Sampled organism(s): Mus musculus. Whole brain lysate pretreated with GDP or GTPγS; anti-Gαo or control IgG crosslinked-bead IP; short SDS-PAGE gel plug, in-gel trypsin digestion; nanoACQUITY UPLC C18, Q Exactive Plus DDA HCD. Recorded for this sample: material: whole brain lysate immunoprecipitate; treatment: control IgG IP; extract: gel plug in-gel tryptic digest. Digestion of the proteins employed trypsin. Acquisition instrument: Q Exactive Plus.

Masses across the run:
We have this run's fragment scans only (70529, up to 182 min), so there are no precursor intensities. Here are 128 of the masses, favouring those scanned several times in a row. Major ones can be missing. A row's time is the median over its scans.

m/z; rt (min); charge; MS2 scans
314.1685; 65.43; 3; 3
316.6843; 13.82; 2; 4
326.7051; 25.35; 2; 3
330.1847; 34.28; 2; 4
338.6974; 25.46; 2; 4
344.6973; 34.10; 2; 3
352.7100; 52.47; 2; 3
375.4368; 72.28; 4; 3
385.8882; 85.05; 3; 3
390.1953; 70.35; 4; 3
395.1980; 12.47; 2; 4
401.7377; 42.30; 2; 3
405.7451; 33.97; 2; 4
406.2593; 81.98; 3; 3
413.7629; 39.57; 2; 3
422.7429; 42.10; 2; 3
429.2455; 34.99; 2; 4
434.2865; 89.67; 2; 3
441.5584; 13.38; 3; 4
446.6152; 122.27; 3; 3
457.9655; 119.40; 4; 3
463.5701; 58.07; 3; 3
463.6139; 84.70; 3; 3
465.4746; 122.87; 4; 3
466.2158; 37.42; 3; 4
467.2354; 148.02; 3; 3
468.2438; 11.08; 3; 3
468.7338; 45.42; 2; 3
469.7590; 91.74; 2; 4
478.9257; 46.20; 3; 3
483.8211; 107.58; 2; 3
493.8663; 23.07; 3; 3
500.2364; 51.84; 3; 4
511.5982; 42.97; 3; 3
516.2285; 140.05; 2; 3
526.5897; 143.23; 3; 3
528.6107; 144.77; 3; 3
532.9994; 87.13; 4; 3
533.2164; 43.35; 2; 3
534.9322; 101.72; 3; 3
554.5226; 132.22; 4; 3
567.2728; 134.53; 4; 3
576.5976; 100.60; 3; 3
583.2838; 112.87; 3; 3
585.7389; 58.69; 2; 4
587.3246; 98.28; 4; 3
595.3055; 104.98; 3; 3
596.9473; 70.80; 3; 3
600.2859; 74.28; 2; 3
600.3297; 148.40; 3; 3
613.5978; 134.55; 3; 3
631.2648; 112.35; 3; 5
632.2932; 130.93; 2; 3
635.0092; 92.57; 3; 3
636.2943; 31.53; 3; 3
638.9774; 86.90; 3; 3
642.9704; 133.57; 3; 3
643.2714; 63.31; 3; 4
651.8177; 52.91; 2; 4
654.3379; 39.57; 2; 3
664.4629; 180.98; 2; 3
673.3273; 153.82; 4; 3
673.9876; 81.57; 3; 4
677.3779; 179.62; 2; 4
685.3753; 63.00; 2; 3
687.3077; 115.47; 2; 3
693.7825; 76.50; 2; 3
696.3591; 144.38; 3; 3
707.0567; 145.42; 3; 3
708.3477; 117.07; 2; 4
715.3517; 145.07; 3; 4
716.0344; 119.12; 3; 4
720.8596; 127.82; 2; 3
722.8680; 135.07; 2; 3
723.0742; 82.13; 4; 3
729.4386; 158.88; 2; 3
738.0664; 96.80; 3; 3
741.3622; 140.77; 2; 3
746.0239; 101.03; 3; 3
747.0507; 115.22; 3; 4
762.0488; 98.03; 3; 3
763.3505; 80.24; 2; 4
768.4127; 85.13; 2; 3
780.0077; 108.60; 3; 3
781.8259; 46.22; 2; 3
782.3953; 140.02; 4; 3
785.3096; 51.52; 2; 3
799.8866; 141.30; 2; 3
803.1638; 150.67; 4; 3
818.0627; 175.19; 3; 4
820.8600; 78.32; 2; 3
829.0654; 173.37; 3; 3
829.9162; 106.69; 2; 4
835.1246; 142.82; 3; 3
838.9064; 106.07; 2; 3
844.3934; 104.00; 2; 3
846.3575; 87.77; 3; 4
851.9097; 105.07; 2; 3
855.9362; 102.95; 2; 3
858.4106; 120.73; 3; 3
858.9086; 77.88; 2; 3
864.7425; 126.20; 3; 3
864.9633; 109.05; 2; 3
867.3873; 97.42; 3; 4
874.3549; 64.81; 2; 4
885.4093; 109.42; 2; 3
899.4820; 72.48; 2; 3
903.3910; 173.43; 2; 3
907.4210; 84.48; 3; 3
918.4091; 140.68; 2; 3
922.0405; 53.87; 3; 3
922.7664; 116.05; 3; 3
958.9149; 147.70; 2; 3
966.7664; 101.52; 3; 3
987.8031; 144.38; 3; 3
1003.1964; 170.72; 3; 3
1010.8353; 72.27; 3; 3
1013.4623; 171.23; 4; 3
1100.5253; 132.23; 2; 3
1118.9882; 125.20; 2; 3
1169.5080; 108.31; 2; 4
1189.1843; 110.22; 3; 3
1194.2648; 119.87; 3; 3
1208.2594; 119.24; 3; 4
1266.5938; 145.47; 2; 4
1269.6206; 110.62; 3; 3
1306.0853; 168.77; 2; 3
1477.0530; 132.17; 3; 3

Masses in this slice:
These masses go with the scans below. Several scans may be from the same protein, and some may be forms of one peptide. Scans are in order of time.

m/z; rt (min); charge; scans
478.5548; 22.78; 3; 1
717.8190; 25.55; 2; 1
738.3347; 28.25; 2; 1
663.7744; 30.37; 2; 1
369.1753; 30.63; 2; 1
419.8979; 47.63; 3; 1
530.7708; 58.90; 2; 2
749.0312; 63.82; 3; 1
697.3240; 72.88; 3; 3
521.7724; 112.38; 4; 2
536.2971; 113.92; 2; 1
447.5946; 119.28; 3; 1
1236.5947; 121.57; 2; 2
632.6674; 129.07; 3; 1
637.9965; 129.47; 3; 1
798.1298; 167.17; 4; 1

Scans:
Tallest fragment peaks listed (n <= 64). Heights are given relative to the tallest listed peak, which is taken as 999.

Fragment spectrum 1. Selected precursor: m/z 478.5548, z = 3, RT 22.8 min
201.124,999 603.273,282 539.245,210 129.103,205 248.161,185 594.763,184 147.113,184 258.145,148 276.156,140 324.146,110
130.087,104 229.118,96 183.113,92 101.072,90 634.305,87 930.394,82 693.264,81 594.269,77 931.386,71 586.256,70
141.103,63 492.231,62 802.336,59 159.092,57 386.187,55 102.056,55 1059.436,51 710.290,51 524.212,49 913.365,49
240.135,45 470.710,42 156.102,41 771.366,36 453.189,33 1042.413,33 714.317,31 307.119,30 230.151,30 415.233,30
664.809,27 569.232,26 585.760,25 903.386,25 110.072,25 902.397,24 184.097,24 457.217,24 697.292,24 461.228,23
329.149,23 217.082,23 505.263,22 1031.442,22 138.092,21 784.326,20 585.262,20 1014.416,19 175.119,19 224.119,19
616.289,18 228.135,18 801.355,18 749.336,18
Proposed peptide: DLQGRDEQSEEK (confidence 0.99)
From: Myosin-9 (Myh9, Q8VDD5)
What each peak is: 147.113 (y1) | 276.156 (y2) | 492.231 (y4) | 749.336 (y6) | 539.245 (y9(2+)) | 603.273 (y10(2+)) | 229.118 (b2) | 129.103 (y1-18) | 130.087 (y1-17) | 258.145 (y2-18) | 594.269 (y10-18(2+)) | 594.763 (y10-17(2+)) | 201.124 (a2) | 217.082 (int. SE) | 457.217 (int. QGRD) | 101.072 (immonium Q) | 102.056 (immonium E)

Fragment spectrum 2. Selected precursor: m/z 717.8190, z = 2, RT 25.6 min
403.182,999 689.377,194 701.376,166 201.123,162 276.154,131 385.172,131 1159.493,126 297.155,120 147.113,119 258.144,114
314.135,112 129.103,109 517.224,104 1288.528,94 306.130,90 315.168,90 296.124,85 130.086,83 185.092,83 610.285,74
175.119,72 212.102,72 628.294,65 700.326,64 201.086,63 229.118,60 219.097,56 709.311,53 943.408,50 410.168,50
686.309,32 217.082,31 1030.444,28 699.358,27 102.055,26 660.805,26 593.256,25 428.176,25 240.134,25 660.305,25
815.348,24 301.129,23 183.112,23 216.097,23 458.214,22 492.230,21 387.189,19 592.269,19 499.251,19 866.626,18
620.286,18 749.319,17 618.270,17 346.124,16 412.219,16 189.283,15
Compared with scan 1, this peptide measures about 0.98 Da heavier. Recurring here: scan 1's b2, y1, y2, y4 and y6.
Proposed peptide: DLQ(deam)GRDEQSEEK (confidence 0.95)
From: Myosin-9 (Myh9, Q8VDD5)
What each peak is: 147.113 (y1) | 276.154 (y2) | 492.230 (y4) | 620.286 (y5) | 749.319 (y6) | 660.305 (y11(2+)) | 229.118 (b2) | 686.309 (b6) | 815.348 (b7) | 943.408 (b8) | 1030.444 (b9) | 1159.493 (b10) | 1288.528 (b11) | 129.103 (y1-18) | 130.086 (y1-17) | 258.144 (y2-18) | 387.189 (y3-18) | 201.123 (a2) | 709.311 (parent-17(2+)) | 346.124 (int. SEE) | 102.055 (immonium E) | 660.805 (y11(2+) 13C)

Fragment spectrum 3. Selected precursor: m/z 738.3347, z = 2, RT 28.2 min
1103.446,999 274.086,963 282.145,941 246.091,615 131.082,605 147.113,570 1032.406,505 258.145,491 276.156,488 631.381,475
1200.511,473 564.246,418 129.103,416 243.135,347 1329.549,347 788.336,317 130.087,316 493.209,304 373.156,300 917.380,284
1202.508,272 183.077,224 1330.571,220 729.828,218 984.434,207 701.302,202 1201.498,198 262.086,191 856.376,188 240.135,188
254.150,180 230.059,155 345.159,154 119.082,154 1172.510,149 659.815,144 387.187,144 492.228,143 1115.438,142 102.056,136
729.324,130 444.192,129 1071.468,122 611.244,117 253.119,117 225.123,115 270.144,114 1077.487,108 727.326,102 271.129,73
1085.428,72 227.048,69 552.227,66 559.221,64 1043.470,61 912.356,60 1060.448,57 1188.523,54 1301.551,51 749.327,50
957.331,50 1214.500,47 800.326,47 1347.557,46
Relative to scan 1, the neutral mass is about 42.01 Da heavier. Recurring here: that scan's y1, y2, y4 and y6. Shifted by that mass: that scan's b2 to 271.129.
Proposed peptide: (ac)-DLQGRDEQSEEK (confidence 0.70); or other (confidence 0.30)
From: Myosin-9 (Myh9, Q8VDD5), if the peptide is right
What each peak is: 147.113 (y1) | 276.156 (y2) | 492.228 (y4) | 749.327 (y6) | 1077.487 (y9) | 659.815 (y11(2+)) | 271.129 (b2) | 856.376 (b7) | 984.434 (b8) | 1071.468 (b9) | 1200.511 (b10) | 1329.549 (b11) | 129.103 (y1-18) | 130.087 (y1-17) | 258.145 (y2-18) | 387.187 (y3-18) | 1060.448 (y9-17) | 1188.523 (y10-17) | 253.119 (b2-18) | 243.135 (a2) | 1043.470 (a9) | 1172.510 (a10) | 1301.551 (a11) | 729.324 (parent-18(2+)) | 729.828 (parent-17(2+)) | 102.056 (immonium E)

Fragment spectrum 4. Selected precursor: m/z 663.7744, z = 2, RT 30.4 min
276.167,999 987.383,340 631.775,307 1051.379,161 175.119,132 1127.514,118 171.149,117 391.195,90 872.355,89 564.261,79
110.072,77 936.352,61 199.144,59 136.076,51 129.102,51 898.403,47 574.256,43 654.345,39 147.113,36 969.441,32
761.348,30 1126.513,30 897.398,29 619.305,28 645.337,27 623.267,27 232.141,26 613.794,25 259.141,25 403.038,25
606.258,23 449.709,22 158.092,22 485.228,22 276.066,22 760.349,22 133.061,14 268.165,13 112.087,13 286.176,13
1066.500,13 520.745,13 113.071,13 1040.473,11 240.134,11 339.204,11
Proposed peptide: DC(cam)M(ox)RELDDTR (confidence 0.99)
From: Myosin-9 (Myh9, Q8VDD5)
What each peak is: 175.119 (y1) | 276.167 (y2) | 391.195 (y3) | 619.305 (y5) | 606.258 (y9(2+)) | 276.066 (b2) | 936.352 (b7) | 1051.379 (b8) | 158.092 (y1-17) | 259.141 (y2-17) | 872.355 (b7-64) | 987.383 (b8-64) | 631.775 (parent-64(2+)) | 112.087 (immonium R-17)

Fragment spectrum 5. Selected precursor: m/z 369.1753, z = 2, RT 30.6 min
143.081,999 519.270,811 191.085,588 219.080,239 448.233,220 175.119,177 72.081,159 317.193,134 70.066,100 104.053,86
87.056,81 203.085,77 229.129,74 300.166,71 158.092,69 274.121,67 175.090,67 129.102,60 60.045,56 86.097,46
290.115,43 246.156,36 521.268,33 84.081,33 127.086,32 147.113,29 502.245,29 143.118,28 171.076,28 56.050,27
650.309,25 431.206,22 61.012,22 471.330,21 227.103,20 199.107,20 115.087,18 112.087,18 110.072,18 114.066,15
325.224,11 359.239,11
Proposed peptide: SMAMAAR (confidence 0.99)
From: Myosin-9 (Myh9, Q8VDD5)
What each peak is: 175.119 (y1) | 246.156 (y2) | 317.193 (y3) | 448.233 (y4) | 519.270 (y5) | 650.309 (y6) | 219.080 (b2) | 290.115 (b3) | 158.092 (y1-17) | 229.129 (y2-17) | 300.166 (y3-17) | 431.206 (y4-17) | 502.245 (y5-17) | 60.045 (a1) | 191.085 (a2) | 115.087 (int. AA-28) | 143.081 (int. AA) | 175.090 (int. MA-28) | 203.085 (int. MA) | 274.121 (int. AMA) | 104.053 (immonium M) | 112.087 (immonium R-17)

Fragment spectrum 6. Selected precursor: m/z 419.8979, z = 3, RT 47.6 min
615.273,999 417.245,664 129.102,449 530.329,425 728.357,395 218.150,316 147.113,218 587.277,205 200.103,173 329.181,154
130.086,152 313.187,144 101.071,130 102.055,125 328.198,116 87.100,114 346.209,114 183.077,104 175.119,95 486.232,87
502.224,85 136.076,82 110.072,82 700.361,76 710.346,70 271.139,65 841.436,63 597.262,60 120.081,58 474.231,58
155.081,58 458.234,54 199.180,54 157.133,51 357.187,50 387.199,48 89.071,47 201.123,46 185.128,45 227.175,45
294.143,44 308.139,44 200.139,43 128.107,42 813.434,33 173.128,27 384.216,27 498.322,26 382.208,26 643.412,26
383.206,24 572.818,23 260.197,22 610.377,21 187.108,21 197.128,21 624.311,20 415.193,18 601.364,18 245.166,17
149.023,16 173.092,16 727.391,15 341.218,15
Proposed peptide: (ac)-ASREEILAQAK (confidence 0.90)
From: Myosin-9 (Myh9, Q8VDD5)
What each peak is: 147.113 (y1) | 218.150 (y2) | 346.209 (y3) | 417.245 (y4) | 530.329 (y5) | 643.412 (y6) | 572.818 (y10(2+)) | 357.187 (b3) | 486.232 (b4) | 615.273 (b5) | 308.139 (b5(2+)) | 728.357 (b6) | 841.436 (b7) | 129.102 (y1-18) | 130.086 (y1-17) | 200.139 (y2-18) | 201.123 (y2-17) | 328.198 (y3-18) | 329.181 (y3-17) | 183.077 (b2-18) | 597.262 (b5-18) | 710.346 (b6-18) | 173.092 (a2) | 458.234 (a4) | 587.277 (a5) | 700.361 (a6) | 157.133 (int. LA-28) | 185.128 (int. LA) | 199.180 (int. IL-28) | 200.103 (int. AQ) | 227.175 (int. IL) | 271.139 (int. AQA) | 313.187 (int. LAQ) | 415.193 (int. REE) | 502.224 (int. SREE) | 101.071 (immonium Q) | 102.055 (immonium E)

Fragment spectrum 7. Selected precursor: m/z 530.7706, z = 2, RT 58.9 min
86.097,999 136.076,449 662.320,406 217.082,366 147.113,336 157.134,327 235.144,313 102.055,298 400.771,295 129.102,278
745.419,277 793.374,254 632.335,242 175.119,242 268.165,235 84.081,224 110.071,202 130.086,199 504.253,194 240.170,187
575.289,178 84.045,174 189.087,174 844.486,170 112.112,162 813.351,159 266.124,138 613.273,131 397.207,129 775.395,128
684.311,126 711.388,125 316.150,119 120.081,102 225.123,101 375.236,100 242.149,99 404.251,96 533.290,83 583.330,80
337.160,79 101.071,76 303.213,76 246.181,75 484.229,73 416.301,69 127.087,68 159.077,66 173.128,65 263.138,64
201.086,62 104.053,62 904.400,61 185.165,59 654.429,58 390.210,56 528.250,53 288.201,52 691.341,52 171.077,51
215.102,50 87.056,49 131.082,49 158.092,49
Proposed peptide: (+26)-LQEMESAVK (confidence 0.90)
From: Myosin-9 (Myh9, Q8VDD5)
What each peak is: 147.113 (y1) | 246.181 (y2) | 404.251 (y4) | 533.290 (y5) | 793.374 (y7) | 268.165 (b2) | 397.207 (b3) | 528.250 (b4) | 129.102 (y1-18) | 130.086 (y1-17) | 904.400 (y8-17) | 112.112 (a1) | 240.170 (a2) | 84.045 (immonium E-18) | 84.081 (immonium K-17) | 86.097 (immonium L/I) | 101.071 (immonium Q) | 102.055 (immonium E) | 104.053 (immonium M)

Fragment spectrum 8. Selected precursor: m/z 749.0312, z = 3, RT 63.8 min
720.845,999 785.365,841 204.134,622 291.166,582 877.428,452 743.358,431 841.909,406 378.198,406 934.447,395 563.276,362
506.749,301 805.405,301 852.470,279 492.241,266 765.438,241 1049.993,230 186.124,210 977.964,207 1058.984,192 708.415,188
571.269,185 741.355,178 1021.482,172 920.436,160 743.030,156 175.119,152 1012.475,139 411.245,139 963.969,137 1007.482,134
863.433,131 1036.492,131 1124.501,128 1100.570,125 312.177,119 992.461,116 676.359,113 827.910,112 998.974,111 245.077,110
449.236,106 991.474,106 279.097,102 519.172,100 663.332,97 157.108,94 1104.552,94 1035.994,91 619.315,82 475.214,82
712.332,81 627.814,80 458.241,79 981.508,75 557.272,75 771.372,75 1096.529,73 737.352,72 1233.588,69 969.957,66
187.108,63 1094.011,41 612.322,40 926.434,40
Proposed peptide: RQAQQERDELADEIANSSGK (confidence 0.99)
From: Myosin-9 (Myh9, Q8VDD5)
What each peak is: 204.134 (y2) | 291.166 (y3) | 378.198 (y4) | 492.241 (y5) | 563.276 (y6) | 676.359 (y7) | 805.405 (y8) | 920.436 (y9) | 991.474 (y10) | 1104.552 (y11) | 1233.588 (y12) | 612.322 (b5) | 449.236 (b7(2+)) | 506.749 (b8(2+)) | 571.269 (b9(2+)) | 627.814 (b10(2+)) | 663.332 (b11(2+)) | 720.845 (b12(2+)) | 785.365 (b13(2+)) | 841.909 (b14(2+)) | 877.428 (b15(2+)) | 934.447 (b16(2+)) | 977.964 (b17(2+)) | 1021.482 (b18(2+)) | 1049.993 (b19(2+)) | 186.124 (y2-18) | 187.108 (y2-17) | 475.214 (y5-17) | 1035.994 (y19-18(2+)) | 1124.501 (b9-17) | 712.332 (b12-17(2+)) | 743.030 (parent-18(3+)) | 743.358 (parent-17(3+)) | 245.077 (int. DE) | 1036.492 (y19-18(2+) 13C)

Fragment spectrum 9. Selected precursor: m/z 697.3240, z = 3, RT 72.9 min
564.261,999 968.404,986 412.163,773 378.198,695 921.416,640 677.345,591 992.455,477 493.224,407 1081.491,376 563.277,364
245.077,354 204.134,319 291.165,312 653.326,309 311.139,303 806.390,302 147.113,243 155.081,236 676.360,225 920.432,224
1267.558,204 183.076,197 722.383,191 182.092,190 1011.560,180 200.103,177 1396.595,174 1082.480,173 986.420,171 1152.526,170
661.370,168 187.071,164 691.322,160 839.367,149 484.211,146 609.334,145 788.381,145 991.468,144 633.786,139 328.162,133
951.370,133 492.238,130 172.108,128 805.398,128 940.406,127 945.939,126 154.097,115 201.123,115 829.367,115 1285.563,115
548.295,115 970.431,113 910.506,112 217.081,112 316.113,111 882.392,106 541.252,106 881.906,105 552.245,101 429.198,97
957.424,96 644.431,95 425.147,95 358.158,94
Against scan 8, this peptide measures about 155.12 Da lighter. The peaks in common include that scan's y3, y4, y5, y6, y7, y8, y9 and y10.
Proposed peptide: QAQQ(deam)ERDELADEIANSSGK (confidence 0.70); or QAQQERDELADEIAN(deam)SSGK (confidence 0.15); or other (confidence 0.15)
Positional isomers that this scan does not fully resolve.
From: Myosin-9 (Myh9, Q8VDD5)
What each peak is for the leading candidate: 147.113 (y1) | 204.134 (y2) | 291.165 (y3) | 378.198 (y4) | 492.238 (y5) | 563.277 (y6) | 676.360 (y7) | 805.398 (y8) | 920.432 (y9) | 991.468 (y10) | 881.906 (y16(2+)) | 945.939 (y17(2+)) | 200.103 (b2) | 328.162 (b3) | 986.420 (b8) | 1285.563 (b11) | 788.381 (y8-17) | 182.092 (b2-18) | 183.076 (b2-17) | 311.139 (b3-17) | 839.367 (b7-18) | 968.404 (b8-18) | 1081.491 (b9-18) | 1082.480 (b9-17) | 541.252 (b9-18(2+)) | 1152.526 (b10-18) | 1267.558 (b11-18) | 1396.595 (b12-18) | 172.108 (a2) | 691.322 (parent-18(3+)) | 187.071 (int. AD) | 217.081 (int. DE-28) | 245.077 (int. DE) | 316.113 (int. ADE) | 358.158 (int. DEL) | 429.198 (int. DELA)

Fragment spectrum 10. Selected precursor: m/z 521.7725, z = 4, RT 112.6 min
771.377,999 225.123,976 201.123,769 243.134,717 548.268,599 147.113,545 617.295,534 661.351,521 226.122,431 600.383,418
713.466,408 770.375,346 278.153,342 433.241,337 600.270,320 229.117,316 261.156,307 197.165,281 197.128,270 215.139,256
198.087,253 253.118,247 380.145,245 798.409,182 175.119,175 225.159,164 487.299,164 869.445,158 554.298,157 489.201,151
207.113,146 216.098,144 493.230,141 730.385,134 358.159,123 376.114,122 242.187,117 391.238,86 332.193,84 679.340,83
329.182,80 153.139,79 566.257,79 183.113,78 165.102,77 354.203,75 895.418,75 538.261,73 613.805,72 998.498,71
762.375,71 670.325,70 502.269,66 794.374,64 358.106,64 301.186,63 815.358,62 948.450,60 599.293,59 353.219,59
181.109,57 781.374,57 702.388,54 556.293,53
Proposed peptide: KLEMDLKDLEAHIDTANK (confidence 0.99)
From: Myosin-9 (Myh9, Q8VDD5)
What each peak is: 147.113 (y1) | 261.156 (y2) | 332.193 (y3) | 433.241 (y4) | 548.268 (y5) | 661.351 (y6) | 798.409 (y7) | 869.445 (y8) | 998.498 (y9) | 556.293 (y10(2+)) | 613.805 (y11(2+)) | 242.187 (b2) | 502.269 (b4) | 617.295 (b5) | 730.385 (b6) | 781.374 (y7-17) | 225.159 (b2-17) | 353.219 (b3-18) | 354.203 (b3-17) | 599.293 (b5-18) | 600.270 (b5-17) | 702.388 (a6) | 358.106 (int. EMD-18) | 358.159 (int. DLE) | 376.114 (int. EMD) | 489.201 (int. LEMD)

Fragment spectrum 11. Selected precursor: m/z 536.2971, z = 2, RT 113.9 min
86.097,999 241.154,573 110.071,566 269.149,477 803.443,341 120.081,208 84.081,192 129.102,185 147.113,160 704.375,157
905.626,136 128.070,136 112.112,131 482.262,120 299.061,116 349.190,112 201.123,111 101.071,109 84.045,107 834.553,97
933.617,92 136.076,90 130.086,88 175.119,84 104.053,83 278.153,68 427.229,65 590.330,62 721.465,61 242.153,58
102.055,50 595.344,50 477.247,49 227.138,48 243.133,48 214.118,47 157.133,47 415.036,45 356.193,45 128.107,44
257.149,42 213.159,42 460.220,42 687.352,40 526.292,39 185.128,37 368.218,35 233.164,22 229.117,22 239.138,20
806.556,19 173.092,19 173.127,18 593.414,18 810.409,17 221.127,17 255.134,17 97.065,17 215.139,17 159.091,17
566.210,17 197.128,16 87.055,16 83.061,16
Proposed peptide: (+26)-LEVNLQAMK (confidence 0.90)
From: Myosin-9 (Myh9, Q8VDD5)
What each peak is: 147.113 (y1) | 278.153 (y2) | 349.190 (y3) | 477.247 (y4) | 590.330 (y5) | 704.375 (y6) | 803.443 (y7) | 269.149 (b2) | 368.218 (b3) | 482.262 (b4) | 595.344 (b5) | 129.102 (y1-18) | 130.086 (y1-17) | 460.220 (y4-17) | 687.352 (y6-17) | 112.112 (a1) | 241.154 (a2) | 201.123 (int. EV-28) | 214.118 (int. VN) | 229.117 (int. EV) | 356.193 (int. NLQ) | 427.229 (int. NLQA) | 84.045 (immonium E-18) | 84.081 (immonium K-17) | 86.097 (immonium L/I) | 87.055 (immonium N) | 101.071 (immonium Q) | 102.055 (immonium E) | 104.053 (immonium M)

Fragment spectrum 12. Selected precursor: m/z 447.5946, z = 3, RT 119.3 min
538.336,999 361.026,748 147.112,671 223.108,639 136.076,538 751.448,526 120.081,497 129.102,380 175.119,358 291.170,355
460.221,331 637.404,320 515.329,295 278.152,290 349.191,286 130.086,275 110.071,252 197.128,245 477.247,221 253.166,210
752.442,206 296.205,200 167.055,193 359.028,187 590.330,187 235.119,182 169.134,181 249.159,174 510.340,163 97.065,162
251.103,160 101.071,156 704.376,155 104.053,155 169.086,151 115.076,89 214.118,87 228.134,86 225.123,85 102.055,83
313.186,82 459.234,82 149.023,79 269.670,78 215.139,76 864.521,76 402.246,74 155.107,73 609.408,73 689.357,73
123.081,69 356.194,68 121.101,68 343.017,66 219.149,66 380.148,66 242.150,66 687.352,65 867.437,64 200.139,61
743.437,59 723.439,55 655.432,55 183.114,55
Compared with scan 11, this peptide measures about 269.18 Da heavier. The peaks in common include scan 11's y1, y2, y3, y4, y5 and y6. Shifted by that mass: that scan's b2 to 538.336 (b4 here), b3 to 637.404 (b5 here), b4 to 751.448 (b6 here), b5 to 864.521 (b7 here).
Proposed peptide: (+26)-LRLEVNLQAMK (confidence 0.70); or other (confidence 0.30)
From: Myosin-9 (Myh9, Q8VDD5), if the peptide is right
What each peak is: 147.112 (y1) | 278.152 (y2) | 349.191 (y3) | 477.247 (y4) | 590.330 (y5) | 704.376 (y6) | 296.205 (b2) | 538.336 (b4) | 269.670 (b4(2+)) | 637.404 (b5) | 751.448 (b6) | 864.521 (b7) | 129.102 (y1-18) | 130.086 (y1-17) | 459.234 (y4-18) | 460.221 (y4-17) | 687.352 (y6-17) | 510.340 (a4) | 609.408 (a5) | 313.186 (int. LQA) | 356.194 (int. NLQ) | 101.071 (immonium Q) | 102.055 (immonium E) | 104.053 (immonium M)

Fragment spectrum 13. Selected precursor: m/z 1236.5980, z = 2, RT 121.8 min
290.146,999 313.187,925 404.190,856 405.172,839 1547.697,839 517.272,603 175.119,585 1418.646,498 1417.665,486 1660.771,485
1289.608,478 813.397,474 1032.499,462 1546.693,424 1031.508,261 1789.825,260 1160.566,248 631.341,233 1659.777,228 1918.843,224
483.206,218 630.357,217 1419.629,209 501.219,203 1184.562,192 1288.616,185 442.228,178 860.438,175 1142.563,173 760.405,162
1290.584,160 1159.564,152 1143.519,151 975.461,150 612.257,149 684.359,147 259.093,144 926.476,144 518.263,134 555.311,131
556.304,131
Proposed peptide: IAQLEEELEEEQGNTELINDR (confidence 0.90)
From: Myosin-9 (Myh9, Q8VDD5)
What each peak is: 175.119 (y1) | 290.146 (y2) | 404.190 (y3) | 517.272 (y4) | 630.357 (y5) | 860.438 (y7) | 1031.508 (y9) | 1159.564 (y10) | 1288.616 (y11) | 1417.665 (y12) | 1546.693 (y13) | 1659.777 (y14) | 313.187 (b3) | 555.311 (b5) | 684.359 (b6) | 813.397 (b7) | 926.476 (b8) | 1184.562 (b10) | 1142.563 (y10-17) | 259.093 (int. EE) | 442.228 (int. AQLE) | 501.219 (int. LEEE)

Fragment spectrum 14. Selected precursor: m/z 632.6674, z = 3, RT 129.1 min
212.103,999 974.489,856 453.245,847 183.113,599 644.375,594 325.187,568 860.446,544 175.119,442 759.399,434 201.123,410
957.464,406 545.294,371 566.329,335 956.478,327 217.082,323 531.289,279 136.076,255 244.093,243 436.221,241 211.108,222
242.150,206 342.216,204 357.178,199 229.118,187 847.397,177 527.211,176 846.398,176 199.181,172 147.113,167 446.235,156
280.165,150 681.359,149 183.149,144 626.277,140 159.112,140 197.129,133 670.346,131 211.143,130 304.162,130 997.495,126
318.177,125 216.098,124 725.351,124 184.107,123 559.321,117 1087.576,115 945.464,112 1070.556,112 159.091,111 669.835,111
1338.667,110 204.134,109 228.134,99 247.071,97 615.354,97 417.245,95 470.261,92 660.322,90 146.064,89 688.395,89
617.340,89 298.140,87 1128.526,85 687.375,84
Proposed peptide: (+26)-ANLQIDQINTDLNLER (confidence 0.90)
From: Myosin-9 (Myh9, Q8VDD5)
What each peak is: 175.119 (y1) | 304.162 (y2) | 417.245 (y3) | 531.289 (y4) | 644.375 (y5) | 759.399 (y6) | 860.446 (y7) | 974.489 (y8) | 1087.576 (y9) | 212.103 (b2) | 325.187 (b3) | 453.245 (b4) | 566.329 (b5) | 681.359 (b6) | 956.478 (y8-18) | 957.464 (y8-17) | 1070.556 (y9-17) | 436.221 (b4-17) | 184.107 (a2) | 201.123 (int. ID-28) | 216.098 (int. NT) | 217.082 (int. TD) | 228.134 (int. NL) | 229.118 (int. ID) | 242.150 (int. LQ) | 244.093 (int. DQ) | 357.178 (int. QID) | 470.261 (int. LQID)

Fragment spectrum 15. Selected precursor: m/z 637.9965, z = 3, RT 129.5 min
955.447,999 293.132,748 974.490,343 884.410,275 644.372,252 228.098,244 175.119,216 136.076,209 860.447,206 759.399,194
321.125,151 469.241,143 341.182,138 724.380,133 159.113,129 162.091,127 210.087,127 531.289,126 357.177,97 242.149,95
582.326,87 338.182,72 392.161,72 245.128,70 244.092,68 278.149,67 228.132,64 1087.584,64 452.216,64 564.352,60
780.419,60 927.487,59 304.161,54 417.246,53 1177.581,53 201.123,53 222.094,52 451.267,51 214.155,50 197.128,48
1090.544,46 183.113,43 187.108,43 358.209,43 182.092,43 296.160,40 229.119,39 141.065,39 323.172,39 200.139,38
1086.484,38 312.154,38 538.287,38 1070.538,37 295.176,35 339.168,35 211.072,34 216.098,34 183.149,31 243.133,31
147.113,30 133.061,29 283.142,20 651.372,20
Relative to scan 14, this peptide measures about 15.99 Da heavier. The peaks in common include scan 14's y1, y2, y3, y4, y5, y6, y7 and y8. Moved by the same mass: scan 14's b3 to 341.182, b4 to 469.241, b5 to 582.326.
Proposed peptide: (ac)-ANLQIDQINTDLNLER (confidence 0.85); or other (confidence 0.15)
From: Myosin-9 (Myh9, Q8VDD5)
What each peak is: 175.119 (y1) | 304.161 (y2) | 417.246 (y3) | 531.289 (y4) | 644.372 (y5) | 759.399 (y6) | 860.447 (y7) | 974.490 (y8) | 228.098 (b2) | 341.182 (b3) | 469.241 (b4) | 582.326 (b5) | 1070.538 (y9-17) | 210.087 (b2-18) | 211.072 (b2-17) | 323.172 (b3-18) | 452.216 (b4-17) | 357.177 (int. QID)

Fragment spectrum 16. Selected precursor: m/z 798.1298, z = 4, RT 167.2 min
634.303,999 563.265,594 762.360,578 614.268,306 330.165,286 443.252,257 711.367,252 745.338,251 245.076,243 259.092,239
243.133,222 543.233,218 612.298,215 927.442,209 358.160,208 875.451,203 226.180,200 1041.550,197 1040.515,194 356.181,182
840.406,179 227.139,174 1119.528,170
Proposed peptide: (ac)-ALEQQVEEMKTQLEELEDELQATEDAK (confidence 0.40); or other (confidence 0.60)
From: Myosin-9 (Myh9, Q8VDD5), if the peptide is right
What each peak is: 563.265 (y5) | 634.303 (y6) | 762.360 (y7) | 875.451 (y8) | 1119.528 (y10) | 227.139 (b2) | 356.181 (b3) | 612.298 (b5) | 711.367 (b6) | 840.406 (b7) | 745.338 (y7-17) | 243.133 (int. LE) | 245.076 (int. ED) | 259.092 (int. EE) | 358.160 (int. VEE)

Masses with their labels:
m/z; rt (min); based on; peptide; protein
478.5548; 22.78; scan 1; DLQGRDEQSEEK; Myh9
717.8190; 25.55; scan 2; DLQ(deam)GRDEQSEEK; Myh9
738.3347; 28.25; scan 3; (ac)-DLQGRDEQSEEK (uncertain); Myh9, if the peptide is right
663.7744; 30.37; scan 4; DC(cam)M(ox)RELDDTR; Myh9
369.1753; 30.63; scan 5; SMAMAAR; Myh9
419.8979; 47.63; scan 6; (ac)-ASREEILAQAK; Myh9
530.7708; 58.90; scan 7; (+26)-LQEMESAVK; Myh9
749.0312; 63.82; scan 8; RQAQQERDELADEIANSSGK; Myh9
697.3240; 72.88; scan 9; QAQQ(deam)ERDELADEIANSSGK (site uncertain); Myh9
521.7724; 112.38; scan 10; KLEMDLKDLEAHIDTANK; Myh9
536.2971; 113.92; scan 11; (+26)-LEVNLQAMK; Myh9
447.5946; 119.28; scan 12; (+26)-LRLEVNLQAMK (uncertain); Myh9, if the peptide is right
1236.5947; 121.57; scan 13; IAQLEEELEEEQGNTELINDR; Myh9
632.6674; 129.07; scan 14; (+26)-ANLQIDQINTDLNLER; Myh9
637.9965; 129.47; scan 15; (ac)-ANLQIDQINTDLNLER; Myh9
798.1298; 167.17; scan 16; (ac)-ALEQQVEEMKTQLEELEDELQATEDAK (only a guess); Myh9, if the peptide is right

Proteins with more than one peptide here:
- Scans 1, 2, 4, 5, 6, 7, 8, 9, 10, 11, 13, 14 and 15: 11 peptides of Myosin-9 (Myh9, Q8VDD5). These scans cover residues 1558-1566, 1572-1583, 1606-1612, 1614-1631, 1649-1669, 1697-1716, 1731-1751, 1755-1770 and 1794-1802 of its 1960 residues. Scans 3, 12 and 16 may belong here too.